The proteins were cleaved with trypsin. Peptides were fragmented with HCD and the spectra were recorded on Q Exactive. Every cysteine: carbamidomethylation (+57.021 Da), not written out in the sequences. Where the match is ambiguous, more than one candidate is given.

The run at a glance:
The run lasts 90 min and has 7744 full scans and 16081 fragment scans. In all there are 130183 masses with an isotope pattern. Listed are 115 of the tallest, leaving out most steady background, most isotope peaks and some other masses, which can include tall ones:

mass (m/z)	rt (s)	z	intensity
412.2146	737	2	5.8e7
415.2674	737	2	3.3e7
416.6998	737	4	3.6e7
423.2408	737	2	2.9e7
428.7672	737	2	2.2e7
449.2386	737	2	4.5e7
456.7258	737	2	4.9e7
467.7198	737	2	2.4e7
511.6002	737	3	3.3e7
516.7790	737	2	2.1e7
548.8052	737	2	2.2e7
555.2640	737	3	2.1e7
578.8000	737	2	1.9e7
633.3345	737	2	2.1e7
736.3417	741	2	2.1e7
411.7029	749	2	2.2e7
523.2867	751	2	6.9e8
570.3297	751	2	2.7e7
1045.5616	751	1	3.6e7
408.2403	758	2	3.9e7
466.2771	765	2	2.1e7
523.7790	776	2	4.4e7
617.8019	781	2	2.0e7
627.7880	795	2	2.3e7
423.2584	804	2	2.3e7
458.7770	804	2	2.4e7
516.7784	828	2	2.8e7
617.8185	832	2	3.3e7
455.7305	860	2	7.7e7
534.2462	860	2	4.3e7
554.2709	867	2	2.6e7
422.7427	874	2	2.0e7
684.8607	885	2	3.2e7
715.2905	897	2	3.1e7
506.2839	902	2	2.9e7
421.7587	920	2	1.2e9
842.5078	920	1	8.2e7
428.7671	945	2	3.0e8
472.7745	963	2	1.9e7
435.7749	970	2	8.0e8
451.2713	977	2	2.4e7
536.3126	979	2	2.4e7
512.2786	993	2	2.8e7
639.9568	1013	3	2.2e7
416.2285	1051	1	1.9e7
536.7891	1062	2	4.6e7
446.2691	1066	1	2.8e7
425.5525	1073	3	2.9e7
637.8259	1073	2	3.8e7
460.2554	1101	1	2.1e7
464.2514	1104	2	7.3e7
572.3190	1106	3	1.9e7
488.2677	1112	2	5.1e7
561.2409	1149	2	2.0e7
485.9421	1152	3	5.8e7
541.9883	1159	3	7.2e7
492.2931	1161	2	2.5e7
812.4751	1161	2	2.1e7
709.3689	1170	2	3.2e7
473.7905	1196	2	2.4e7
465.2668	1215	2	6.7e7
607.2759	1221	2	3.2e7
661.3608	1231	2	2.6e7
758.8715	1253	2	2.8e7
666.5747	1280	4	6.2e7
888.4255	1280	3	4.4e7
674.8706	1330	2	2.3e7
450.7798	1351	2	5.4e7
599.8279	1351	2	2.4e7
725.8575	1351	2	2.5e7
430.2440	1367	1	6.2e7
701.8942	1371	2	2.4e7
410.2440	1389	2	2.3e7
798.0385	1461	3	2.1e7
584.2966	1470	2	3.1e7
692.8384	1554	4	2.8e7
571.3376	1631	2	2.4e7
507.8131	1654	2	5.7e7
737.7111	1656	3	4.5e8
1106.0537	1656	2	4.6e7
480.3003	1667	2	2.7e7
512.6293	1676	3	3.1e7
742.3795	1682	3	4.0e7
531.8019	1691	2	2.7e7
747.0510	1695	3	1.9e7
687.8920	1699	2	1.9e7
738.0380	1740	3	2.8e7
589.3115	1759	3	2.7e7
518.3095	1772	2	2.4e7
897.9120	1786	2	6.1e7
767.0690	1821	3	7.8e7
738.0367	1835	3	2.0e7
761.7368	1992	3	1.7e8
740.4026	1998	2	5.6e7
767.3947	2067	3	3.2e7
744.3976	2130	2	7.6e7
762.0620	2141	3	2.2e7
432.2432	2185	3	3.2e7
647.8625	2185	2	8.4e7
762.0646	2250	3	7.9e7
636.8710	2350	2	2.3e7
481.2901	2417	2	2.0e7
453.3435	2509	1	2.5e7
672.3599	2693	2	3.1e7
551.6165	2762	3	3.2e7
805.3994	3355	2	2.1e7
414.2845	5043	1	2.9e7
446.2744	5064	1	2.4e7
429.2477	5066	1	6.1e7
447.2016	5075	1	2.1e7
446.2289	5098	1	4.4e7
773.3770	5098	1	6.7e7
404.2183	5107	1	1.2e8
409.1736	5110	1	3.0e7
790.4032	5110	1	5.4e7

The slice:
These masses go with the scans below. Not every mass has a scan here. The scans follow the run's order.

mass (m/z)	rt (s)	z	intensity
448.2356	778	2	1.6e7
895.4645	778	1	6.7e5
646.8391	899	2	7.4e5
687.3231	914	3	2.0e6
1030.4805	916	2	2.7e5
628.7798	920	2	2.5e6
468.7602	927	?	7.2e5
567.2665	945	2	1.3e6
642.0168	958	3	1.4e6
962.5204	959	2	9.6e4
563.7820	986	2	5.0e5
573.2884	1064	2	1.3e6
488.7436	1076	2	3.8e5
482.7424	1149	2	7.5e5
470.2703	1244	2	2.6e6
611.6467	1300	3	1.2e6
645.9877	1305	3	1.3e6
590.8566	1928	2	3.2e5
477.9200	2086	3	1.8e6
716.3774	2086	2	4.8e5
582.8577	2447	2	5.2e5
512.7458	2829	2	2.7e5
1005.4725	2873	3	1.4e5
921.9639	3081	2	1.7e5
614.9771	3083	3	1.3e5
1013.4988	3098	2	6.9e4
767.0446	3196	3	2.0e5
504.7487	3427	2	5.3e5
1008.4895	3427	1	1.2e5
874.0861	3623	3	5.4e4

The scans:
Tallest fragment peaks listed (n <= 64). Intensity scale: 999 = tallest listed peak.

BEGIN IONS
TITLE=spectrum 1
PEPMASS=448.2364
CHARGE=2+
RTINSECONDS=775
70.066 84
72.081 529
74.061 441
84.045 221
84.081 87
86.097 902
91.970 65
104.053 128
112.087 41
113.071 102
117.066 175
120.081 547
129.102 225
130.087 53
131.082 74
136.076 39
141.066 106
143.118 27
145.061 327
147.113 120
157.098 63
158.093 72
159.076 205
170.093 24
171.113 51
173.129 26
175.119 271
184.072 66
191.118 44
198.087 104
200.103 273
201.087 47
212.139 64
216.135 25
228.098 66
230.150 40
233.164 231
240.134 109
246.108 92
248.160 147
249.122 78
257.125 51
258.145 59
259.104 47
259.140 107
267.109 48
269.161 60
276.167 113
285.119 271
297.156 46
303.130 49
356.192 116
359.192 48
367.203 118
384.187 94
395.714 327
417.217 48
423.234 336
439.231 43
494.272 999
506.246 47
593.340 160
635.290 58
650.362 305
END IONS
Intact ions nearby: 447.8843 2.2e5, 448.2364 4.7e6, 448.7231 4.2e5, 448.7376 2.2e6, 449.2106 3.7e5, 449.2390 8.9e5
Peptide matches: {"SGTGVAFTR": 0.99}
Annotation: y4 (494.272) | Imm-F (120.081) | Imm-V (72.081) | Imm-T (74.061) | y3 (423.234) | b2 (145.061) | y8-18^2 (395.714) | y6 (650.362) | b4-18 (285.119) | y1 (175.119) | GV-28 internal (129.102) | GT internal (159.076) | a2 (117.066) | y5 (593.340) | y7-18^2 (367.203) | y2 (276.167) | TGV-18 internal (240.134) | y2-17 (259.140) | GT-18 internal (141.066) | b5-18 (384.187) | b3 (246.108) | FT internal (249.122) | GT-28 internal (131.082) | y1-17 (158.093) | b3-18 (228.098) | GV internal (157.098) | TGV internal (258.145) | VA internal (171.113) | b4 (303.130) | parent-18^2 (439.231) | Imm-R-17 (112.087) | VA-28 internal (143.118)

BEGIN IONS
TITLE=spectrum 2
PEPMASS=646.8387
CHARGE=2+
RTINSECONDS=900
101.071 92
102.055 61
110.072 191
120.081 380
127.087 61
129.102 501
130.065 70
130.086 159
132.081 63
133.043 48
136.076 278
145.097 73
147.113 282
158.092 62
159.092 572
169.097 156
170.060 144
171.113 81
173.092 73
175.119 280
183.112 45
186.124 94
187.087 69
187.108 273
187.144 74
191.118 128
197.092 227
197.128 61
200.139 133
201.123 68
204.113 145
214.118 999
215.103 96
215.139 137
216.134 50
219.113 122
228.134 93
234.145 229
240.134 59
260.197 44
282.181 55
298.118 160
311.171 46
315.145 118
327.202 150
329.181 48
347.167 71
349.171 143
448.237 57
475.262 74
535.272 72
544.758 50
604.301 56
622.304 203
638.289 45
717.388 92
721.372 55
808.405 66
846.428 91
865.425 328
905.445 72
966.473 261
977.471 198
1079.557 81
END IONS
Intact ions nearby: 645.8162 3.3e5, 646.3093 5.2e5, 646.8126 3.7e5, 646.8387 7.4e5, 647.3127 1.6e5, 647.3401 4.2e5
Peptide matches: {"VNLTGSVSSVDSK": 0.99}
Annotation: b2 (214.118) | y1-18 (129.102) | y9 (865.425) | y1 (147.113) | y10 (966.473) | y2 (234.145) | b2-17 (197.092) | y6 (622.304) | y1-17 (130.086) | b3 (327.202) | y3 (349.171) | a2 (186.124) | y11 (1079.557) | y5 (535.272) | y8 (808.405) | y4 (448.237) | y7 (721.372) | y2-18 (216.134) | NLT internal (329.181) | NLT-18 internal (311.171)

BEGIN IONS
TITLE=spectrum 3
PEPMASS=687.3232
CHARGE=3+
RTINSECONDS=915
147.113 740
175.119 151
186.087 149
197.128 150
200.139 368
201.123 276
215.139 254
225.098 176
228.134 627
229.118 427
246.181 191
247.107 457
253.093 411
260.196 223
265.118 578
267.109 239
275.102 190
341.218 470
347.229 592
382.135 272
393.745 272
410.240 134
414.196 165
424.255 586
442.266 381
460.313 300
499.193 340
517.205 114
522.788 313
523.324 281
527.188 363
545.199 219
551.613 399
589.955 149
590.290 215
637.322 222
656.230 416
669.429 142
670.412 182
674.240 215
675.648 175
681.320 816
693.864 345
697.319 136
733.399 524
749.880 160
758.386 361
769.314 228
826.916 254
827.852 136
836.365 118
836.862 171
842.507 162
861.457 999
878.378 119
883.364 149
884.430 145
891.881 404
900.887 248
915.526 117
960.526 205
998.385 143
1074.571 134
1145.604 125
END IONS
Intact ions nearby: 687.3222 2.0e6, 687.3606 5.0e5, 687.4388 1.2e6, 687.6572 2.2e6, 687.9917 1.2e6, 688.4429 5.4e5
Peptide matches: {"EYDHEINDEELREQIK": 0.99}
Annotation: parent-18^3 (681.320) | y1 (147.113) | a2 (265.118) | b5-18 (656.230) | b14-18^2 (891.881) | y13^3 (551.613) | b4-18 (527.188) | y12^2 (758.386) | y11^2 (693.864) | y8^2 (522.788) | DHE internal (382.135) | y6^2 (393.745) | y13^2 (826.916) | b14^2 (900.887) | b6-18 (769.314) | y2 (260.196) | y10^2 (637.322) | b4 (545.199) | b5 (674.240) | y14^3 M+1 (590.290) | b2-18 (275.102) | b13^2 (836.862) | y14^3 (589.955) | b7-18 (883.364) | y14^2 (884.430) | b8-18 (998.385) | b13-18^2 (827.852) | y7 (915.526) | a4 (517.205)

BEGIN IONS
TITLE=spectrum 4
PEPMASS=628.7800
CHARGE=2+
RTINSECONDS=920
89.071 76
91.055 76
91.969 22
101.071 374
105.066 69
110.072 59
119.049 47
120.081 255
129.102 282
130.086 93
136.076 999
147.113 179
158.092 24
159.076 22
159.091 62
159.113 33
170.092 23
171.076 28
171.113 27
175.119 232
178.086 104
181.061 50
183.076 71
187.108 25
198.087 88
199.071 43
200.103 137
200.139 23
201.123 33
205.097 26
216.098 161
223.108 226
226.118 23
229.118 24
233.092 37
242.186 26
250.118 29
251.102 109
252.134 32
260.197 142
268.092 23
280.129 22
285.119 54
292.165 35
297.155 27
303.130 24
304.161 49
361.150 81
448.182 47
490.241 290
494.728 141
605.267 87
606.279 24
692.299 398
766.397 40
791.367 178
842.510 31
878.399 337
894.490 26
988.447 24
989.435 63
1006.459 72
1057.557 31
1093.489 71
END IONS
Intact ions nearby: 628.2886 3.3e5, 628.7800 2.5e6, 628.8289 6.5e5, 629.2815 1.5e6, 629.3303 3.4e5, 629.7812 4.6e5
Peptide matches: {"YSQSVSDWER": 0.99}
Annotation: Imm-Y (136.076) | y5 (692.299) | Imm-Q (101.071) | y7 (878.399) | y3 (490.241) | y1 (175.119) | a2 (223.108) | y6 (791.367) | SQ internal (216.098) | y8-18^2 (494.728) | b2 (251.102) | SQ-18 internal (198.087) | y4 (605.267) | b3-18 (361.150) | y8 (1006.459) | y9 (1093.489) | y8-17 (989.435) | Imm-W (159.091) | SQS-18 internal (285.119) | y2 (304.161) | b4-18 (448.182) | b2-18 (233.092) | SV-28 internal (159.113) | SV internal (187.108) | y8-18 (988.447) | y1-17 (158.092) | SQS internal (303.130)

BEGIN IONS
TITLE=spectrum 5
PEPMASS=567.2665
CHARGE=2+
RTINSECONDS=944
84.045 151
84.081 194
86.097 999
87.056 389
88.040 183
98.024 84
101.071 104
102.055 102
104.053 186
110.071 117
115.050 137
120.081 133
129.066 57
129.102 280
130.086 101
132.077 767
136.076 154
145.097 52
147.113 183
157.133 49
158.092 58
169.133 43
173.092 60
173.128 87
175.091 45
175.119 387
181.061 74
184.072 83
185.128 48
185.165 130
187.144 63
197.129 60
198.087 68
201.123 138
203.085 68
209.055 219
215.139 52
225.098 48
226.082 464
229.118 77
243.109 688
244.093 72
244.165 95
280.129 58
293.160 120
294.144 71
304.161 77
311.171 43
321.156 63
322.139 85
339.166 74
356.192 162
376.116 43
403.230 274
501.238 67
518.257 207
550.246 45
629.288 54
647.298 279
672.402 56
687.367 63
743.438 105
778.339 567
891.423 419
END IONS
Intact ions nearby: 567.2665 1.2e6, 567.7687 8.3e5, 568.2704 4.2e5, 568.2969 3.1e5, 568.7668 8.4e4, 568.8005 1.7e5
Peptide matches: {"NQLMEDVER": 0.99}
Annotation: Imm-L/I (86.097) | b2 (243.109) | y6 (778.339) | b2-17 (226.082) | y7 (891.423) | a1 (87.056) | y1 (175.119) | y5 (647.298) | y3 (403.230) | y4 (518.257) | Imm-M (104.053) | Imm-D (88.040) | b3 (356.192) | Imm-E-18 (84.045) | VE-28 internal (201.123) | Imm-Q (101.071) | Imm-E (102.055) | y2 (304.161) | VE internal (229.118) | b3-17 (339.166) | y1-17 (158.092) | y5-18 (629.288) | b2-18 (225.098) | MED internal (376.116)

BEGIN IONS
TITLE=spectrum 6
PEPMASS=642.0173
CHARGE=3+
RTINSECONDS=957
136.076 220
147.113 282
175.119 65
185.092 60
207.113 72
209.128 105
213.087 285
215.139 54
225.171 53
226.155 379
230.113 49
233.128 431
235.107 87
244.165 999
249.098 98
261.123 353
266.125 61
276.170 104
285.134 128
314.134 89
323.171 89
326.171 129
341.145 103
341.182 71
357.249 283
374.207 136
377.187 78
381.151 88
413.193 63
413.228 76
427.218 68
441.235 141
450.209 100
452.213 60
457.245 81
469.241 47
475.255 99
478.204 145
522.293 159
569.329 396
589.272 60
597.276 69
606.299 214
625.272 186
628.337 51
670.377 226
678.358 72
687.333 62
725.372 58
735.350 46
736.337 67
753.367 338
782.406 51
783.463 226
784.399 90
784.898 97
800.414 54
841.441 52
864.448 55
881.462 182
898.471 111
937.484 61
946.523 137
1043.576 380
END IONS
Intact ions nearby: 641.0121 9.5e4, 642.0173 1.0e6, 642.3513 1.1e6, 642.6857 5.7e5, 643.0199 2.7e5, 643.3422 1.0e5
Peptide matches: {"KPDQHFKPYLTPDLPK": 0.99}
Annotation: y2 (244.165) | PY-28 internal (233.128) | y5 (569.329) | y9 (1043.576) | b2 (226.155) | PY internal (261.123) | b6 (753.367) | PD internal (213.087) | y3 (357.249) | y1 (147.113) | y7 (783.463) | y6 (670.377) | Imm-Y (136.076) | b5 (606.299) | PDQHF internal (625.272) | b7 (881.462) | y9^2 (522.293) | PDQH internal (478.204) | b7^2 (441.235) | y8 (946.523) | PYL internal (374.207) | PDL internal (326.171) | HF internal (285.134) | y15^2 (898.471) | b2-17 (209.128) | FK internal (276.170) | PDQ internal (341.145) | PYLT internal (475.255) | b13^2 M+1 (784.898) | b13^2 (784.399) | TPD internal (314.134) | b3-18 (323.171) | DQH internal (381.151) | b6^2 (377.187) | HFK internal (413.228) | b11^2 (678.358) | b3 (341.182) | LTPD internal (427.218) | b6-17 (736.337) | QHF internal (413.193) | PYLTPD internal (687.333) | QH internal (266.125) | b5-17 (589.272) | PD-28 internal (185.092) | b4-17 (452.213) | a6 (725.372) | LT internal (215.139) | b4 (469.241) | b6-18 (735.350)

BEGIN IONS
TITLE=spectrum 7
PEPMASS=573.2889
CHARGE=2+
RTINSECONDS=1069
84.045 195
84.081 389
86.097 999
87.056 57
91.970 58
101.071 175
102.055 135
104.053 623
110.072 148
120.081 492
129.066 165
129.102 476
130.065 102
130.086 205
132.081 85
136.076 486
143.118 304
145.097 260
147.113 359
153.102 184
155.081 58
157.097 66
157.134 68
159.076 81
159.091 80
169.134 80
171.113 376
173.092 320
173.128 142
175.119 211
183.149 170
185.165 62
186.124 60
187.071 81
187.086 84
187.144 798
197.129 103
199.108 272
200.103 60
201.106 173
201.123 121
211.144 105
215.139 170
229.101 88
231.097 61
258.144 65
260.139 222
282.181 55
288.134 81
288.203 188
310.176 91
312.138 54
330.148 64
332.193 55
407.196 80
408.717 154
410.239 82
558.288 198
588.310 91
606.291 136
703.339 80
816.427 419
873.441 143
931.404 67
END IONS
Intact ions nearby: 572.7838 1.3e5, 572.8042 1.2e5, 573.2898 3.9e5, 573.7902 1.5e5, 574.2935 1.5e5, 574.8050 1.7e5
Peptide matches: {"TPMPIAQMEK": 0.99}
Annotation: Imm-L/I (86.097) | Imm-M (104.053) | y1-18 (129.102) | y7 (816.427) | Imm-K-17 (84.081) | a2 (171.113) | y1 (147.113) | b2 (199.108) | y1-17 (130.086) | Imm-E-18 (84.045) | Imm-Q (101.071) | y7^2 (408.717) | y5 (606.291) | Imm-E (102.055) | PIAQ internal (410.239) | y3 (407.196) | y2-18 (258.144) | b3 (330.148) | PIA internal (282.181) | b3-18 (312.138)

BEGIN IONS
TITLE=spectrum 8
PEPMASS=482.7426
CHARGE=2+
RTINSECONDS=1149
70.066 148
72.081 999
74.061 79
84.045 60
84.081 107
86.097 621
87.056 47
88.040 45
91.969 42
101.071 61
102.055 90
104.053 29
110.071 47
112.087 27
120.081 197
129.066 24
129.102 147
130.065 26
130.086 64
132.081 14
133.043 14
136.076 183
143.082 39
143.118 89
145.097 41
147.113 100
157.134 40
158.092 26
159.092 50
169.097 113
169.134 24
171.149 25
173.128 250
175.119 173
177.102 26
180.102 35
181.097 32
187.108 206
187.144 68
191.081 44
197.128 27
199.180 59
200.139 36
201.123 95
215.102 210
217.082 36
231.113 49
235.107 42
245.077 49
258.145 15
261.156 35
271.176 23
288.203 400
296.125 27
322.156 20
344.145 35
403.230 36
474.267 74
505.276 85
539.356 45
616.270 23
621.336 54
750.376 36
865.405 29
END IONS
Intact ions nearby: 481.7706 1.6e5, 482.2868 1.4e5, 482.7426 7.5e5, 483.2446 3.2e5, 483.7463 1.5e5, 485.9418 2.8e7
Peptide matches: {"VDEFADIR": 0.99}
Annotation: Imm-V (72.081) | Imm-L/I (86.097) | y2 (288.203) | b2 (215.102) | a2 (187.108) | Imm-F (120.081) | y1 (175.119) | Imm-E (102.055) | y4 (474.267) | Imm-E-18 (84.045) | y5 (621.336) | DE internal (245.077) | Imm-D (88.040) | DE-28 internal (217.082) | y6 (750.376) | y3 (403.230) | b3 (344.145) | y7 (865.405) | Imm-R-17 (112.087) | y1-17 (158.092) | y2-17 (271.176)

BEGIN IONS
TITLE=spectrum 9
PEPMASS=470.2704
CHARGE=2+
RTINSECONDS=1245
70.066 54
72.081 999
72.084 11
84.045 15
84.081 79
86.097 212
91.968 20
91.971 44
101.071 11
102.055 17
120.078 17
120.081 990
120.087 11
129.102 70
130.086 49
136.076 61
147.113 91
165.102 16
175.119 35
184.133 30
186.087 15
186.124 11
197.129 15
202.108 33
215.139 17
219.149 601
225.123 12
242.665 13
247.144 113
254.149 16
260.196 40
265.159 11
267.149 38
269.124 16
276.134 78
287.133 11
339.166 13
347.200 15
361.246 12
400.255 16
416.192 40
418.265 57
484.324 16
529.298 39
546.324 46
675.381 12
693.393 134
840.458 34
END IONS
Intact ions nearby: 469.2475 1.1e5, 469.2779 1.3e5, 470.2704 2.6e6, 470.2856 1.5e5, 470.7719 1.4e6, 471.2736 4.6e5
Peptide matches: {"VFFQGTLK": 0.99}
Annotation: Imm-V (72.081) | Imm-F (120.081) | a2 (219.149) | Imm-L/I (86.097) | y6 (693.393) | b2 (247.144) | y1 (147.113) | Imm-K-17 (84.081) | FQ internal (276.134) | y1-18 (129.102) | y4 (418.265) | y1-17 (130.086) | y5 (546.324) | y2 (260.196) | y5-17 (529.298) | y7 (840.458) | TL internal (215.139) | QGT-18 internal (269.124) | y4-18 (400.255) | TL-18 internal (197.129) | Imm-Q-17 (84.045) | y6^2 (347.200) | QG internal (186.087) | y3 (361.246) | y6-18 (675.381) | QGT internal (287.133) | Imm-Q (101.071)

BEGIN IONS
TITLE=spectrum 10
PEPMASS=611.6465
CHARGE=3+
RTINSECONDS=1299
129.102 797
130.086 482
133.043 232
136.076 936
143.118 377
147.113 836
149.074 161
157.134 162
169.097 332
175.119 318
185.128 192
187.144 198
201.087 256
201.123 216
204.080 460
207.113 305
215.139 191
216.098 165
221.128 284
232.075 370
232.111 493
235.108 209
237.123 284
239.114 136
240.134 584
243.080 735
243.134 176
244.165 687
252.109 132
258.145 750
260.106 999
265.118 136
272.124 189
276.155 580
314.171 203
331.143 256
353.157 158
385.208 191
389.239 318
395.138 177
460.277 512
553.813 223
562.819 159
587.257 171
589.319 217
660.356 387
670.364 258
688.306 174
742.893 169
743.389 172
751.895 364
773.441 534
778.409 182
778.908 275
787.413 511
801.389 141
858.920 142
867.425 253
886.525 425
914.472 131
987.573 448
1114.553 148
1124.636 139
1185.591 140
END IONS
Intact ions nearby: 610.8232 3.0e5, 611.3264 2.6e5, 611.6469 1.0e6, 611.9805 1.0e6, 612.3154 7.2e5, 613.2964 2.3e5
Peptide matches: {"VCAYTNHTILAEALEK": 0.99}
Annotation: b2 (260.106) | Imm-Y (136.076) | y1 (147.113) | y1-18 (129.102) | y2-18 (258.145) | y2 (276.155) | y7 (773.441) | y4 (460.277) | y14^2 (787.413) | a2 (232.111) | y1-17 (130.086) | CA-28 internal (204.080) | y9 (987.573) | y8 (886.525) | y6 (660.356) | CA internal (232.075) | y13^2 (751.895) | y3 (389.239) | AY-28 internal (207.113) | YT-28 internal (237.123) | y14-17^2 (778.908) | y12^2 (670.364) | AE internal (201.087) | b3 (331.143) | y15^2 (867.425) | Imm-C(cam) (133.043) | y10-18^2 (553.813) | y5 (589.319) | AY internal (235.108) | LAE internal (314.171) | TI-28 internal (187.144) | LA internal (185.128) | LAEA internal (385.208) | TI internal (215.139) | AEA internal (272.124) | y14-18^2 (778.409) | CAY internal (395.138) | LE internal (243.134) | y13-17^2 (743.389) | y13-18^2 (742.893) | TN internal (216.098) | LA-28 internal (157.134) | y10^2 (562.819) | TNH internal (353.157) | y15-17^2 (858.920) | y10 (1124.636) | YT internal (265.118) | HT internal (239.114) | NH internal (252.109)

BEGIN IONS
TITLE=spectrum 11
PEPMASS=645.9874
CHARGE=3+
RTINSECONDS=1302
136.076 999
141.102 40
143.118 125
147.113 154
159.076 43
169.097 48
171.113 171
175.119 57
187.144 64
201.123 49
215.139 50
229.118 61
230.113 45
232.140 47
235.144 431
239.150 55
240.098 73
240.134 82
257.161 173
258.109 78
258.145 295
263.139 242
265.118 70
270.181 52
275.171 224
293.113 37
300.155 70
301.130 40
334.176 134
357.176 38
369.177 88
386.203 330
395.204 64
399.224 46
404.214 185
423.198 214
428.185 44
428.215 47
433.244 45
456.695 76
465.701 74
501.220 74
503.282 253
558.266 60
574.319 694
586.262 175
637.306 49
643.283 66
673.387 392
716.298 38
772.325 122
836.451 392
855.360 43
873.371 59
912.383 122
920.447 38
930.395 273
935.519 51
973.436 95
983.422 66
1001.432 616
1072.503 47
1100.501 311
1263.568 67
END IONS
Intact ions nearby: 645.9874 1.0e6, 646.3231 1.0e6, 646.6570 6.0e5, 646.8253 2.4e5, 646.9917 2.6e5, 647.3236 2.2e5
Peptide matches: {"DGLHYGETGAVYVAVEQK": 0.99}
Annotation: Imm-Y (136.076) | y5 (574.319) | b10 (1001.432) | VY-28 internal (235.144) | y7 (836.451) | y6 (673.387) | y3-18 (386.203) | b11 (1100.501) | a3 (258.145) | b9 (930.395) | y4 (503.282) | VY internal (263.139) | y2 (275.171) | b4 (423.198) | y3 (404.214) | b5 (586.262) | y2-18 (257.161) | GL internal (171.113) | y1 (147.113) | AVY internal (334.176) | GL-28 internal (143.118) | b9-18 (912.383) | b7 (772.325) | a10 (973.436) | EQ internal (258.109) | b9-18^2 (456.695) | b9^2 (465.701) | b10^2 (501.220) | EQ-18 internal (240.098) | AVE internal (300.155) | b12 (1263.568) | b6 (643.283) | b10-18 (983.422) | a4 (395.204) | VE internal (229.118) | a5 (558.266) | b8 (873.371) | VAV internal (270.181) | y8 (935.519) | VE-28 internal (201.123) | a11 (1072.503) | AVEQ internal (428.215) | VAVE internal (399.224) | TGA internal (230.113) | AVYV internal (433.244) | b8-18^2 (428.185) | TG internal (159.076) | b8-18 (855.360) | HY internal (301.130) | VEQ internal (357.176)

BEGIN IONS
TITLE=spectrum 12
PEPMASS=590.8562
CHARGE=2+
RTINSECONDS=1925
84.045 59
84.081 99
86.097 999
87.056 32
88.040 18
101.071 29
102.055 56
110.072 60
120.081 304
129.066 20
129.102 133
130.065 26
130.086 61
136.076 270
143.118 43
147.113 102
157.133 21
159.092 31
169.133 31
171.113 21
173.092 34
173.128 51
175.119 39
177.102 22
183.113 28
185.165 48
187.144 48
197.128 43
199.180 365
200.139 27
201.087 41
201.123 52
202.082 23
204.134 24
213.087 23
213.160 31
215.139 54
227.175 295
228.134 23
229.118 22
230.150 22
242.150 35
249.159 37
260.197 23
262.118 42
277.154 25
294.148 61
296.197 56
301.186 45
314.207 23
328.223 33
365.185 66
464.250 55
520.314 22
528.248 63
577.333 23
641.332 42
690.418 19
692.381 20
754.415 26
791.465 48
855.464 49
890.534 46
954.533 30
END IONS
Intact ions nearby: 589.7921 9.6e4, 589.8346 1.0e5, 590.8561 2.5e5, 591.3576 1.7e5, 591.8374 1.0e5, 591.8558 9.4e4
Peptide matches: {"ILVTLLYAM(ox)K": 0.99}
Annotation: Imm-L/I (86.097) | a2 (199.180) | b2 (227.175) | Imm-Y (136.076) | y1-18 (129.102) | y1 (147.113) | Imm-K-17 (84.081) | y3 (365.185) | y4 (528.248) | y1-17 (130.086) | y2 (294.148) | LVT-18 internal (296.197) | y4-64 (464.250) | TL internal (215.139) | VT internal (201.123) | VT-28 internal (173.128) | y7 (855.464) | TL-28 internal (187.144) | LV-28 internal (185.165) | y7-64 (791.465) | y8-64 (890.534) | y3-64 (301.186) | TL-18 internal (197.128) | y5 (641.332) | LY-28 internal (249.159) | TLL internal (328.223) | LV internal (213.160) | y8 (954.533) | VT-18 internal (183.113) | y6 (754.415) | LY internal (277.154) | LVT internal (314.207) | y5-64 (577.333) | y2-64 (230.150) | y6-64 (690.418)

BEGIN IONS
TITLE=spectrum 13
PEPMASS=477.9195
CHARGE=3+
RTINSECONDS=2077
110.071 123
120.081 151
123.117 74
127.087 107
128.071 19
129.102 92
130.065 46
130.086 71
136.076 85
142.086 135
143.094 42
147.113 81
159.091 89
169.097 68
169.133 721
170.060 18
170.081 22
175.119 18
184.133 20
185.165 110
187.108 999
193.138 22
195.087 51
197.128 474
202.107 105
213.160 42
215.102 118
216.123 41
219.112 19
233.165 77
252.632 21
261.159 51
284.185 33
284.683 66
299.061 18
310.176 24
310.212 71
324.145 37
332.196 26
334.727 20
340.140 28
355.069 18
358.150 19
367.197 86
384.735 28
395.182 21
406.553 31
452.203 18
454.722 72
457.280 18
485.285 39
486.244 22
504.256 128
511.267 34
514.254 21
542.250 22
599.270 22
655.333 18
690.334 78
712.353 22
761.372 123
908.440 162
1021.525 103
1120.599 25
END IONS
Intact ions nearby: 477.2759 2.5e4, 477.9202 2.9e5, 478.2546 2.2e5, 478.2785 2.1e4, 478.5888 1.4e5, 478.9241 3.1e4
Peptide matches: {"DVPVIFAWHGYK": 0.99}
Annotation: a2 (187.108) | VP-28 internal (169.133) | VP internal (197.128) | y7 (908.440) | Imm-F (120.081) | y4 (504.256) | y6 (761.372) | Imm-H (110.071) | b2 (215.102) | VI-28 internal (185.165) | y8 (1021.525) | y1-18 (129.102) | Imm-W (159.091) | y3 (367.197) | Imm-Y (136.076) | y1 (147.113) | y5 (690.334) | IF-28 internal (233.165) | y7^2 (454.722) | PVI internal (310.212) | y1-17 (130.086) | IF internal (261.159) | HG internal (195.087) | VI internal (213.160) | WH internal (324.145) | y8^2 (511.267) | y10^3 (406.553) | IFA internal (332.196) | y9 (1120.599) | y2 (310.176) | FAWH internal (542.250) | y4-18 (486.244) | y4^2 (252.632) | AWH internal (395.182) | FA internal (219.112) | HGY internal (358.150) | AWHG internal (452.203) | PVIF internal (457.280)

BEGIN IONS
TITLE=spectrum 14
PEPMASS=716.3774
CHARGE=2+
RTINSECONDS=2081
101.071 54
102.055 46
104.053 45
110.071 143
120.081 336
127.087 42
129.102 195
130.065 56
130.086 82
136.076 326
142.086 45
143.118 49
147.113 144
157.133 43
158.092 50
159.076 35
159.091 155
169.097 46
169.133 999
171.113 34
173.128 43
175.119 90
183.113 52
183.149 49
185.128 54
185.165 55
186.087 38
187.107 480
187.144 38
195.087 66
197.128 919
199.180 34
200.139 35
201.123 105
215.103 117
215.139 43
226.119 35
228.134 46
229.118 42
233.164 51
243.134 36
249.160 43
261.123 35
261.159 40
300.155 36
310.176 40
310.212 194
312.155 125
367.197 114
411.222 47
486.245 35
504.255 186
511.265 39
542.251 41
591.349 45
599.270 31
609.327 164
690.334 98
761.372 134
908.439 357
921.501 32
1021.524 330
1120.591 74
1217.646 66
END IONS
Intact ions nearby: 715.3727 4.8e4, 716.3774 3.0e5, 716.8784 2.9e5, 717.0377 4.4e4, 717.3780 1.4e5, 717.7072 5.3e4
The same neutral mass as scan 13, in a different charge state and at about the same time. Recurring here: scan 13's y3, y4, y5, y6, y7, y8, y8^2 and y9.
Peptide matches: {"DVPVIFAWHGYK": 0.99}
Annotation: VP-28 internal (169.133) | VP internal (197.128) | a2 (187.107) | y7 (908.439) | Imm-F (120.081) | y8 (1021.524) | Imm-Y (136.076) | y1-18 (129.102) | PVI internal (310.212) | y4 (504.255) | y10^2 (609.327) | Imm-W (159.091) | y1 (147.113) | Imm-H (110.071) | y6 (761.372) | b3 (312.155) | b2 (215.103) | y3 (367.197) | y5 (690.334) | y1-17 (130.086) | y9 (1120.591) | y10 (1217.646) | HG internal (195.087) | IF-28 internal (233.164) | b4 (411.222) | FAWH internal (542.251) | y2 (310.176) | IF internal (261.159) | y8^2 (511.265) | y4-18 (486.245)

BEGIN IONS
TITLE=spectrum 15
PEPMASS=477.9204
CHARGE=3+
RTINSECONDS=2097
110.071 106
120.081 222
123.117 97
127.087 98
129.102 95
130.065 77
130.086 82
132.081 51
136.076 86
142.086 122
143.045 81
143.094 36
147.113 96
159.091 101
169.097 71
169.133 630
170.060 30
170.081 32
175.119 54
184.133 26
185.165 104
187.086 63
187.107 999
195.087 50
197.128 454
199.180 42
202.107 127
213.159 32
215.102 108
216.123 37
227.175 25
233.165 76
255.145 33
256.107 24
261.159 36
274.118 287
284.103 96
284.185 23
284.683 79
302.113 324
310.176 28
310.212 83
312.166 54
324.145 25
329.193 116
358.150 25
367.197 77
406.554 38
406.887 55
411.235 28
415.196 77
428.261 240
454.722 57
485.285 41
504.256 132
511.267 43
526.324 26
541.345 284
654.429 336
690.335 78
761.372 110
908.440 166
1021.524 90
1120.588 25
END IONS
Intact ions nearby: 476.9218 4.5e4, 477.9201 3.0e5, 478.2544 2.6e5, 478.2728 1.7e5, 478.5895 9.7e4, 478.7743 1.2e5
Same neutral mass as scan 14, in a different charge state and at about the same time. Shared peaks include that scan's y3, y4, y5, y6, y7, y8, y8^2 and y9.
Peptide matches: {"DVPVIFAWHGYK": 0.99}
Annotation: a2 (187.107) | Imm-F (120.081) | y7 (908.440) | y4 (504.256) | y6 (761.372) | b2 (215.102) | Imm-H (110.071) | Imm-W (159.091) | y1 (147.113) | y1-18 (129.102) | y8 (1021.524) | Imm-Y (136.076) | PVI internal (310.212) | y1-17 (130.086) | y5 (690.335) | y3 (367.197) | y7^2 (454.722) | y10^3 M+1 (406.887) | y8^2 (511.267) | y10^3 (406.554) | y2 (310.176) | y9 (1120.588) | HGY internal (358.150)

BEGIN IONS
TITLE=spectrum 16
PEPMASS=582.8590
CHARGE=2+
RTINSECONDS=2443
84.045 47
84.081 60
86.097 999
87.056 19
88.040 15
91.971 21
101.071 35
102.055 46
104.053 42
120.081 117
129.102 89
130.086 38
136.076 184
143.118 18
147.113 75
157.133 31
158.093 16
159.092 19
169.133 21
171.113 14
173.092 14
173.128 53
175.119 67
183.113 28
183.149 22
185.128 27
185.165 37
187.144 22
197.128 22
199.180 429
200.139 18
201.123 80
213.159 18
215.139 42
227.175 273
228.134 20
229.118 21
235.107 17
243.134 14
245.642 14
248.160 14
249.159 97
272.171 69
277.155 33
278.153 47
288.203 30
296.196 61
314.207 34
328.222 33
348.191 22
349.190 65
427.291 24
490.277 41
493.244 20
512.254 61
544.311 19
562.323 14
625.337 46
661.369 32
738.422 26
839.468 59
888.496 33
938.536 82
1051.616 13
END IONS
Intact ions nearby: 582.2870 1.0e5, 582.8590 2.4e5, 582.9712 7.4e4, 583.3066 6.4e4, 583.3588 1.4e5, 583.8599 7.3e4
Compared with scan 12, this peptide measures about 15.99 Da lighter. Recurring here: scan 12's b2 and y1. Moved by the same mass: scan 12's y2 to 278.153, y3 to 349.190, y4 to 512.254, y5 to 625.337, y6 to 738.422.
Peptide matches: {"ILVTLLYAMK": 0.99}
Annotation: Imm-L/I (86.097) | a2 (199.180) | b2 (227.175) | Imm-Y (136.076) | LY-28 internal (249.159) | y1-18 (129.102) | y8 (938.536) | VT internal (201.123) | y1 (147.113) | y3 (349.190) | LVT-18 internal (296.196) | y4 (512.254) | Imm-K-17 (84.081) | y7 (839.468) | VT-28 internal (173.128) | y2 (278.153) | y5 (625.337) | TL internal (215.139) | Imm-M (104.053) | y1-17 (130.086) | LV-28 internal (185.165) | LVT internal (314.207) | LY internal (277.155) | TLL internal (328.222) | VT-18 internal (183.113) | y6 (738.422) | b4 (427.291) | LYA internal (348.191) | TL-18 internal (197.128) | TL-28 internal (187.144) | LV internal (213.159) | YA internal (235.107) | y9 (1051.616)

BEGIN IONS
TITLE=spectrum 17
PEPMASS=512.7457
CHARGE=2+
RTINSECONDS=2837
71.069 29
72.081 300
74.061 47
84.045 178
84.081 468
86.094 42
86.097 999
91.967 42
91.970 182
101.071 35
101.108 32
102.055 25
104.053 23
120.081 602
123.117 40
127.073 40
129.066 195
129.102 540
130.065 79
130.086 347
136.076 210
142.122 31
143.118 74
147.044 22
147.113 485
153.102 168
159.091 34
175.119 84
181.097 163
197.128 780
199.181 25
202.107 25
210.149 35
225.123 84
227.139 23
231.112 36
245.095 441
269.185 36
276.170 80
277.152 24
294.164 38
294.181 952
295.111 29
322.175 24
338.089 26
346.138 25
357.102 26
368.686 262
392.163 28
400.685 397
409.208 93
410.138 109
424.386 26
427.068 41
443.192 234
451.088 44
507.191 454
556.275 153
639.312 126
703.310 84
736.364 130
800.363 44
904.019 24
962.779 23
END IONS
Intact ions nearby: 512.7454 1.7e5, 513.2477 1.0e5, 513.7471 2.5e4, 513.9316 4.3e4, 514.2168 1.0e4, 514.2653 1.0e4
Peptide matches: {"(pyro)-QIPM(ox)FDFK": 0.99}
Annotation: Imm-L/I (86.097) | y2 (294.181) | a2 (197.128) | Imm-F (120.081) | y1-18 (129.102) | y1 (147.113) | Imm-K-17 (84.081) | PM(ox)FD internal (507.191) | PM(ox) internal (245.095) | y6^2 (400.685) | y1-17 (130.086) | y6-64^2 (368.686) | a1 (84.045) | y4 (556.275) | y6-64 (736.364) | y5-64 (639.312) | M(ox)FD internal (410.138) | y3 (409.208) | y5 (703.310) | b2 (225.123) | y2-18 (276.170) | y6 (800.363) | Imm-Q (101.071) | Imm-K (101.108) | M(ox)F internal (295.111) | PM(ox)F internal (392.163) | y2-17 (277.152) | b3 (322.175) | Imm-M (104.053)

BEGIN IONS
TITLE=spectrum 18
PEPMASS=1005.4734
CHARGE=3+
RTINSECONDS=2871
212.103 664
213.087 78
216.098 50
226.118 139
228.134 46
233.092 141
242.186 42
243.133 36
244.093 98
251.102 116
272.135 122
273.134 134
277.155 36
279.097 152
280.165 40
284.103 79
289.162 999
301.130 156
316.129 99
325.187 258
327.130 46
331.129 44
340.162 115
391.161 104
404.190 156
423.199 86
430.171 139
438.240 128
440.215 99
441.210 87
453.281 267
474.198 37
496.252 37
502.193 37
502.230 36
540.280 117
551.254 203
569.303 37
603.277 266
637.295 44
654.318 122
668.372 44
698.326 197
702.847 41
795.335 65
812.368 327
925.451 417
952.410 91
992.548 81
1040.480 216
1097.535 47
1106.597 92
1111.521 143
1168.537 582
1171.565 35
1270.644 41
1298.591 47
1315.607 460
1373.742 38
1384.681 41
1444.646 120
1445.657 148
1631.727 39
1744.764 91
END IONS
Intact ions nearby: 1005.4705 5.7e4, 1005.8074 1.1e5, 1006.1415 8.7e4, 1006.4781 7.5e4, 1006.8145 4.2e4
Peptide matches: {"YDPNLKPQNTVNWEFGADLNFFDNR": 0.99}
Annotation: y2 (289.162) | PN internal (212.103) | y10 (1168.537) | y11 (1315.607) | y7 (925.451) | y6 (812.368) | PNLK internal (453.281) | b5 (603.277) | PNL internal (325.187) | y8 (1040.480) | y4 (551.254) | y5 (698.326) | y3 (404.190) | NW internal (301.130) | b2 (279.097) | y12 M+1 (1445.657) | y9 (1111.521) | PQ internal (226.118) | NWE internal (430.171) | NW-28 internal (273.134) | y2-17 (272.135) | PQNTVN internal (654.318) | y12 (1444.646) | PQNTV internal (540.280) | a2 (251.102) | PQN internal (340.162) | FGAD internal (391.161) | WE internal (316.129) | DPNL internal (440.215) | GAD internal (244.093) | y14 (1744.764) | PQNT internal (441.210) | DP internal (213.087) | y6-17 (795.335) | NT internal (216.098) | NL internal (228.134) | DPN internal (327.130) | LK internal (242.186) | b11 (1270.644) | b12 (1384.681) | b10 (1171.565)

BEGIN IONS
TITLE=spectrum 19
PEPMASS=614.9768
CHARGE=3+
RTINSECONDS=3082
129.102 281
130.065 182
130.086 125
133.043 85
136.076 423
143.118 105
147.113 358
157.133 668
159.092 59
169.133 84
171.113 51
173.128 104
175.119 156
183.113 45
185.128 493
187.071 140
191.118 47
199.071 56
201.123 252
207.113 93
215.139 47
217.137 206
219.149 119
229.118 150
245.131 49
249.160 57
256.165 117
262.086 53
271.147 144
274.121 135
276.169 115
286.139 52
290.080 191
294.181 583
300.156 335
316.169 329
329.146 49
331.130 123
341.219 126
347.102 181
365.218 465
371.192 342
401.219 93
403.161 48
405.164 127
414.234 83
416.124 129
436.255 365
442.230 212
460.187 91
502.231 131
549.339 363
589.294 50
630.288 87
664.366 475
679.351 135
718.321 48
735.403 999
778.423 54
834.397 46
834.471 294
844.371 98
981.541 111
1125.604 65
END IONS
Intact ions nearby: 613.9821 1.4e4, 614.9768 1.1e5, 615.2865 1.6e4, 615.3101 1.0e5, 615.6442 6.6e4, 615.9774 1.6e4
Peptide matches: {"ALMLCEGSFVADIAAFK": 0.99}
Annotation: y7 (735.403) | a2 (157.133) | y2 (294.181) | b2 (185.128) | y6 (664.366) | y3 (365.218) | y4 (436.255) | y5 (549.339) | y1 (147.113) | ADIA internal (371.192) | ADI internal (300.156) | b3 (316.169) | y8 (834.471) | y1-18 (129.102) | DI-28 internal (201.123) | LM-28 internal (217.137) | CE internal (290.080) | CEG internal (347.102) | DI internal (229.118) | EG internal (187.071) | LC internal (274.121) | MLC internal (405.164) | y1-17 (130.086) | IAA internal (256.165) | y2-18 (276.169) | y9 (981.541) | VA-28 internal (143.118) | b8-18 (844.371) | LCEG internal (460.187) | Imm-C(cam) (133.043) | CE-28 internal (262.086) | VAD internal (286.139) | VA internal (171.113) | LM internal (245.131) | LCE internal (403.161) | b6 (718.321) | y3^2 (183.113)

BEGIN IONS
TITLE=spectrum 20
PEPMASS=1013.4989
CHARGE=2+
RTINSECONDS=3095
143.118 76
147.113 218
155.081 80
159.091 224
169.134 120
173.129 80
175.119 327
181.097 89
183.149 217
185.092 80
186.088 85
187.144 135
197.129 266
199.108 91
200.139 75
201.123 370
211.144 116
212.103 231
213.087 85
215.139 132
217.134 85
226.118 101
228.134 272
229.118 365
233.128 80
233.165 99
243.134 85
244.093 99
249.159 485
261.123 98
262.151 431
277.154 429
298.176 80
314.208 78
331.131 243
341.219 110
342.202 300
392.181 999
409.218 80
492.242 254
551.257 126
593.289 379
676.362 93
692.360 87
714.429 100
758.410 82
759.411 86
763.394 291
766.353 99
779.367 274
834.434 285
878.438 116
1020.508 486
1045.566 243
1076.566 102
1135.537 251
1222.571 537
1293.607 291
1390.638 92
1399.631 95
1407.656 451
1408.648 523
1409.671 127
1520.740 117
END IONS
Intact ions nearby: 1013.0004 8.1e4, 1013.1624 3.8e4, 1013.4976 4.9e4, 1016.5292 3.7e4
Peptide matches: {"YLDILNASDWAAVTTESR with an M+1 precursor": 0.50, "YLDLLNASDWAAVTTESR with an M+1 precursor": 0.50}
The I/L forms fit the peaks equally well.
Annotation under the best match: b3 (392.181) | y11 (1222.571) | y13 M+1 (1408.648) | y9 (1020.508) | a2 (249.159) | y13 (1407.656) | y2 (262.151) | b2 (277.154) | y5 (593.289) | VT internal (201.123) | LD internal (229.118) | y1 (175.119) | LDI internal (342.202) | y7 (763.394) | y12 (1293.607) | y8 (834.434) | LN internal (228.134) | y4 (492.242) | y10 (1135.537) | Imm-W (159.091) | y14 (1520.740) | ILN internal (341.219) | y6 (692.360) | NA internal (186.088) | VT-28 internal (173.129) | LN-28 internal (200.139)

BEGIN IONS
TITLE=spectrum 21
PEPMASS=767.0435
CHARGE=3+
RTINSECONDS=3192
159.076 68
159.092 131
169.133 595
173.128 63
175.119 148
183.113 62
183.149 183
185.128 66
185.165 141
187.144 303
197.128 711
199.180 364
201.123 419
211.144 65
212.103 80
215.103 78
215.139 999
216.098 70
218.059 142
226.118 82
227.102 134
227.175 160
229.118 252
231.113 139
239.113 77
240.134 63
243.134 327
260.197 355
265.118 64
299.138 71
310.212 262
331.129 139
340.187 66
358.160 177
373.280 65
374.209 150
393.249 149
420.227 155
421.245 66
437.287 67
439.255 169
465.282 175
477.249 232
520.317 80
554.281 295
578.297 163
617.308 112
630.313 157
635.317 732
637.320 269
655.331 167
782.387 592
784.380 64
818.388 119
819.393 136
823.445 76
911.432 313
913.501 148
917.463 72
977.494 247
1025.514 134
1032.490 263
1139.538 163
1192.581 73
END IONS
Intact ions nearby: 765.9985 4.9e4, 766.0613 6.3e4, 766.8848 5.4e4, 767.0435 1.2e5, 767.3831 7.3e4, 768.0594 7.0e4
Peptide matches: {"EIPVIEDTYVDIEFGTGCLK with an M+1 precursor": 0.99}
Annotation: a2 (215.139) | y6 (635.317) | y7 (782.387) | y2 (260.197) | b2 (243.134) | y8 (911.432) | PVIED internal (554.281) | IPV internal (310.212) | y4 (477.249) | IED internal (358.160) | b4 (439.255) | PVIEDT internal (655.331) | y10 (1139.538) | y5 (578.297) | y3 (420.227) | y6-18 (617.308) | GTG internal (216.098) | b3 (340.187) | b4-18 (421.245)

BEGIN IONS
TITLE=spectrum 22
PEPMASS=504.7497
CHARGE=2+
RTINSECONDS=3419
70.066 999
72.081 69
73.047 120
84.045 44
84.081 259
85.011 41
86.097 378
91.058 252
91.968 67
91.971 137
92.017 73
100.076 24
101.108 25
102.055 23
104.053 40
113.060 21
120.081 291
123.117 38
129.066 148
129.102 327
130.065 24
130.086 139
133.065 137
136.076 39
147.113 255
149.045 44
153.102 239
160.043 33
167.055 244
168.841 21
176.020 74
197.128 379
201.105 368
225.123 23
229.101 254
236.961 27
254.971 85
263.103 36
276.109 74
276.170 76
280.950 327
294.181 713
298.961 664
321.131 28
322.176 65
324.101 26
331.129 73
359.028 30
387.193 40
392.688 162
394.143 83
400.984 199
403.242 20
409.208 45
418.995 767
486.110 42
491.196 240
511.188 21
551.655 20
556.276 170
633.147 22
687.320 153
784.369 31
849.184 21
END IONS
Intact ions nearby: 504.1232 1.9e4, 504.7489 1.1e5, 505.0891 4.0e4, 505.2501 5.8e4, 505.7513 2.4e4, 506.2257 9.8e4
Against scan 17, this peptide measures about 15.99 Da lighter. Recurring here: that scan's b2, b3, y1, y2, y3 and y4. Moved by the same mass, divided by the ion's charge: that scan's y5 to 687.320, y6 to 784.369, y6^2 to 392.688.
Peptide matches: {"(pyro)-QIPMFDFK": 0.99}
Annotation: Imm-P (70.066) | y2 (294.181) | a2 (197.128) | Imm-L/I (86.097) | y1-18 (129.102) | Imm-F (120.081) | Imm-K-17 (84.081) | y1 (147.113) | PMFD internal (491.196) | y4 (556.276) | y6^2 (392.688) | y5 (687.320) | y1-17 (130.086) | MFD internal (394.143) | y2-18 (276.170) | b3 (322.176) | y3 (409.208) | a1 (84.045) | Imm-M (104.053) | y6 (784.369) | Imm-K (101.108) | b2 (225.123)

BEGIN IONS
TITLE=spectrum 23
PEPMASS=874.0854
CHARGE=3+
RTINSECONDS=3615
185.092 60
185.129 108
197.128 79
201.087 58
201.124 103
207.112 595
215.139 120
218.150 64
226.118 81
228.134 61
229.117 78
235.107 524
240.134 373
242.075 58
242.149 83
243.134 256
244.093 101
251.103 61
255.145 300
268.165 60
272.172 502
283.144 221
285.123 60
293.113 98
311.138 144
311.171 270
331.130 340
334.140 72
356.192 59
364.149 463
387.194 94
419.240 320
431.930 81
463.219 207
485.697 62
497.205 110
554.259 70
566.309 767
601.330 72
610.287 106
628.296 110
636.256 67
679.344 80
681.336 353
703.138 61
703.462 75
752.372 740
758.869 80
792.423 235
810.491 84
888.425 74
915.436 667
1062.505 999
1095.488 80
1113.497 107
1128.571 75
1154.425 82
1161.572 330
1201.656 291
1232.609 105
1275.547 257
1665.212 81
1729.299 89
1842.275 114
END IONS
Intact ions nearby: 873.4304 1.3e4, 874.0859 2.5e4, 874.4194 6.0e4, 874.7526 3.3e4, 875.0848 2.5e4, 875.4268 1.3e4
Peptide matches: {"AYEVFDKDGSYLAVFYADFFPR": 0.99}
Annotation: y8 (1062.505) | y4 (566.309) | y6 (752.372) | y7 (915.436) | a2 (207.112) | b2 (235.107) | y2 (272.172) | b3 (364.149) | y5 (681.336) | y9 (1161.572) | y3 (419.240) | y2-17 (255.145) | b11 (1275.547) | FY-28 internal (283.144) | b4 (463.219) | FY internal (311.138) | FYAD internal (497.205) | LA internal (185.129) | b5 (610.287) | y10 (1232.609) | EV-28 internal (201.124) | YE internal (293.113) | EV internal (229.117) | ADF internal (334.140) | SY internal (251.103)

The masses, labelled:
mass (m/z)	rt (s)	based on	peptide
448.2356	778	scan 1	SGTGVAFTR
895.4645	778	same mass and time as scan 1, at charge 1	SGTGVAFTR
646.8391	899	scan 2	VNLTGSVSSVDSK
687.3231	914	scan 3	EYDHEINDEELREQIK
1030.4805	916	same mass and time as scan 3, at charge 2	EYDHEINDEELREQIK
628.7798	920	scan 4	YSQSVSDWER
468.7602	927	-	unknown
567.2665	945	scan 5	NQLMEDVER
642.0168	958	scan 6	KPDQHFKPYLTPDLPK
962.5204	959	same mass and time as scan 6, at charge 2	KPDQHFKPYLTPDLPK
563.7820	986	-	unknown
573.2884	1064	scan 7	TPMPIAQMEK
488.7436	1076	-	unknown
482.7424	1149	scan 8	VDEFADIR
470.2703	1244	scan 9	VFFQGTLK
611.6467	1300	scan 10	VCAYTNHTILAEALEK
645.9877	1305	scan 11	DGLHYGETGAVYVAVEQK
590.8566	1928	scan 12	ILVTLLYAM(ox)K
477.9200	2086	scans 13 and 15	DVPVIFAWHGYK
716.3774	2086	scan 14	DVPVIFAWHGYK
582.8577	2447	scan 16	ILVTLLYAMK
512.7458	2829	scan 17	(pyro)-QIPM(ox)FDFK
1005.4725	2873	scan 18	YDPNLKPQNTVNWEFGADLNFFDNR
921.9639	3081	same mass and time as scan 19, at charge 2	ALMLCEGSFVADIAAFK
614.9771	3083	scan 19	ALMLCEGSFVADIAAFK
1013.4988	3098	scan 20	YLDILNASDWAAVTTESR with an M+1 precursor (I or L uncertain)
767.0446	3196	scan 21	EIPVIEDTYVDIEFGTGCLK with an M+1 precursor
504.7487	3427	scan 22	(pyro)-QIPMFDFK
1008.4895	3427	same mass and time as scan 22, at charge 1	(pyro)-QIPMFDFK
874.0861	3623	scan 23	AYEVFDKDGSYLAVFYADFFPR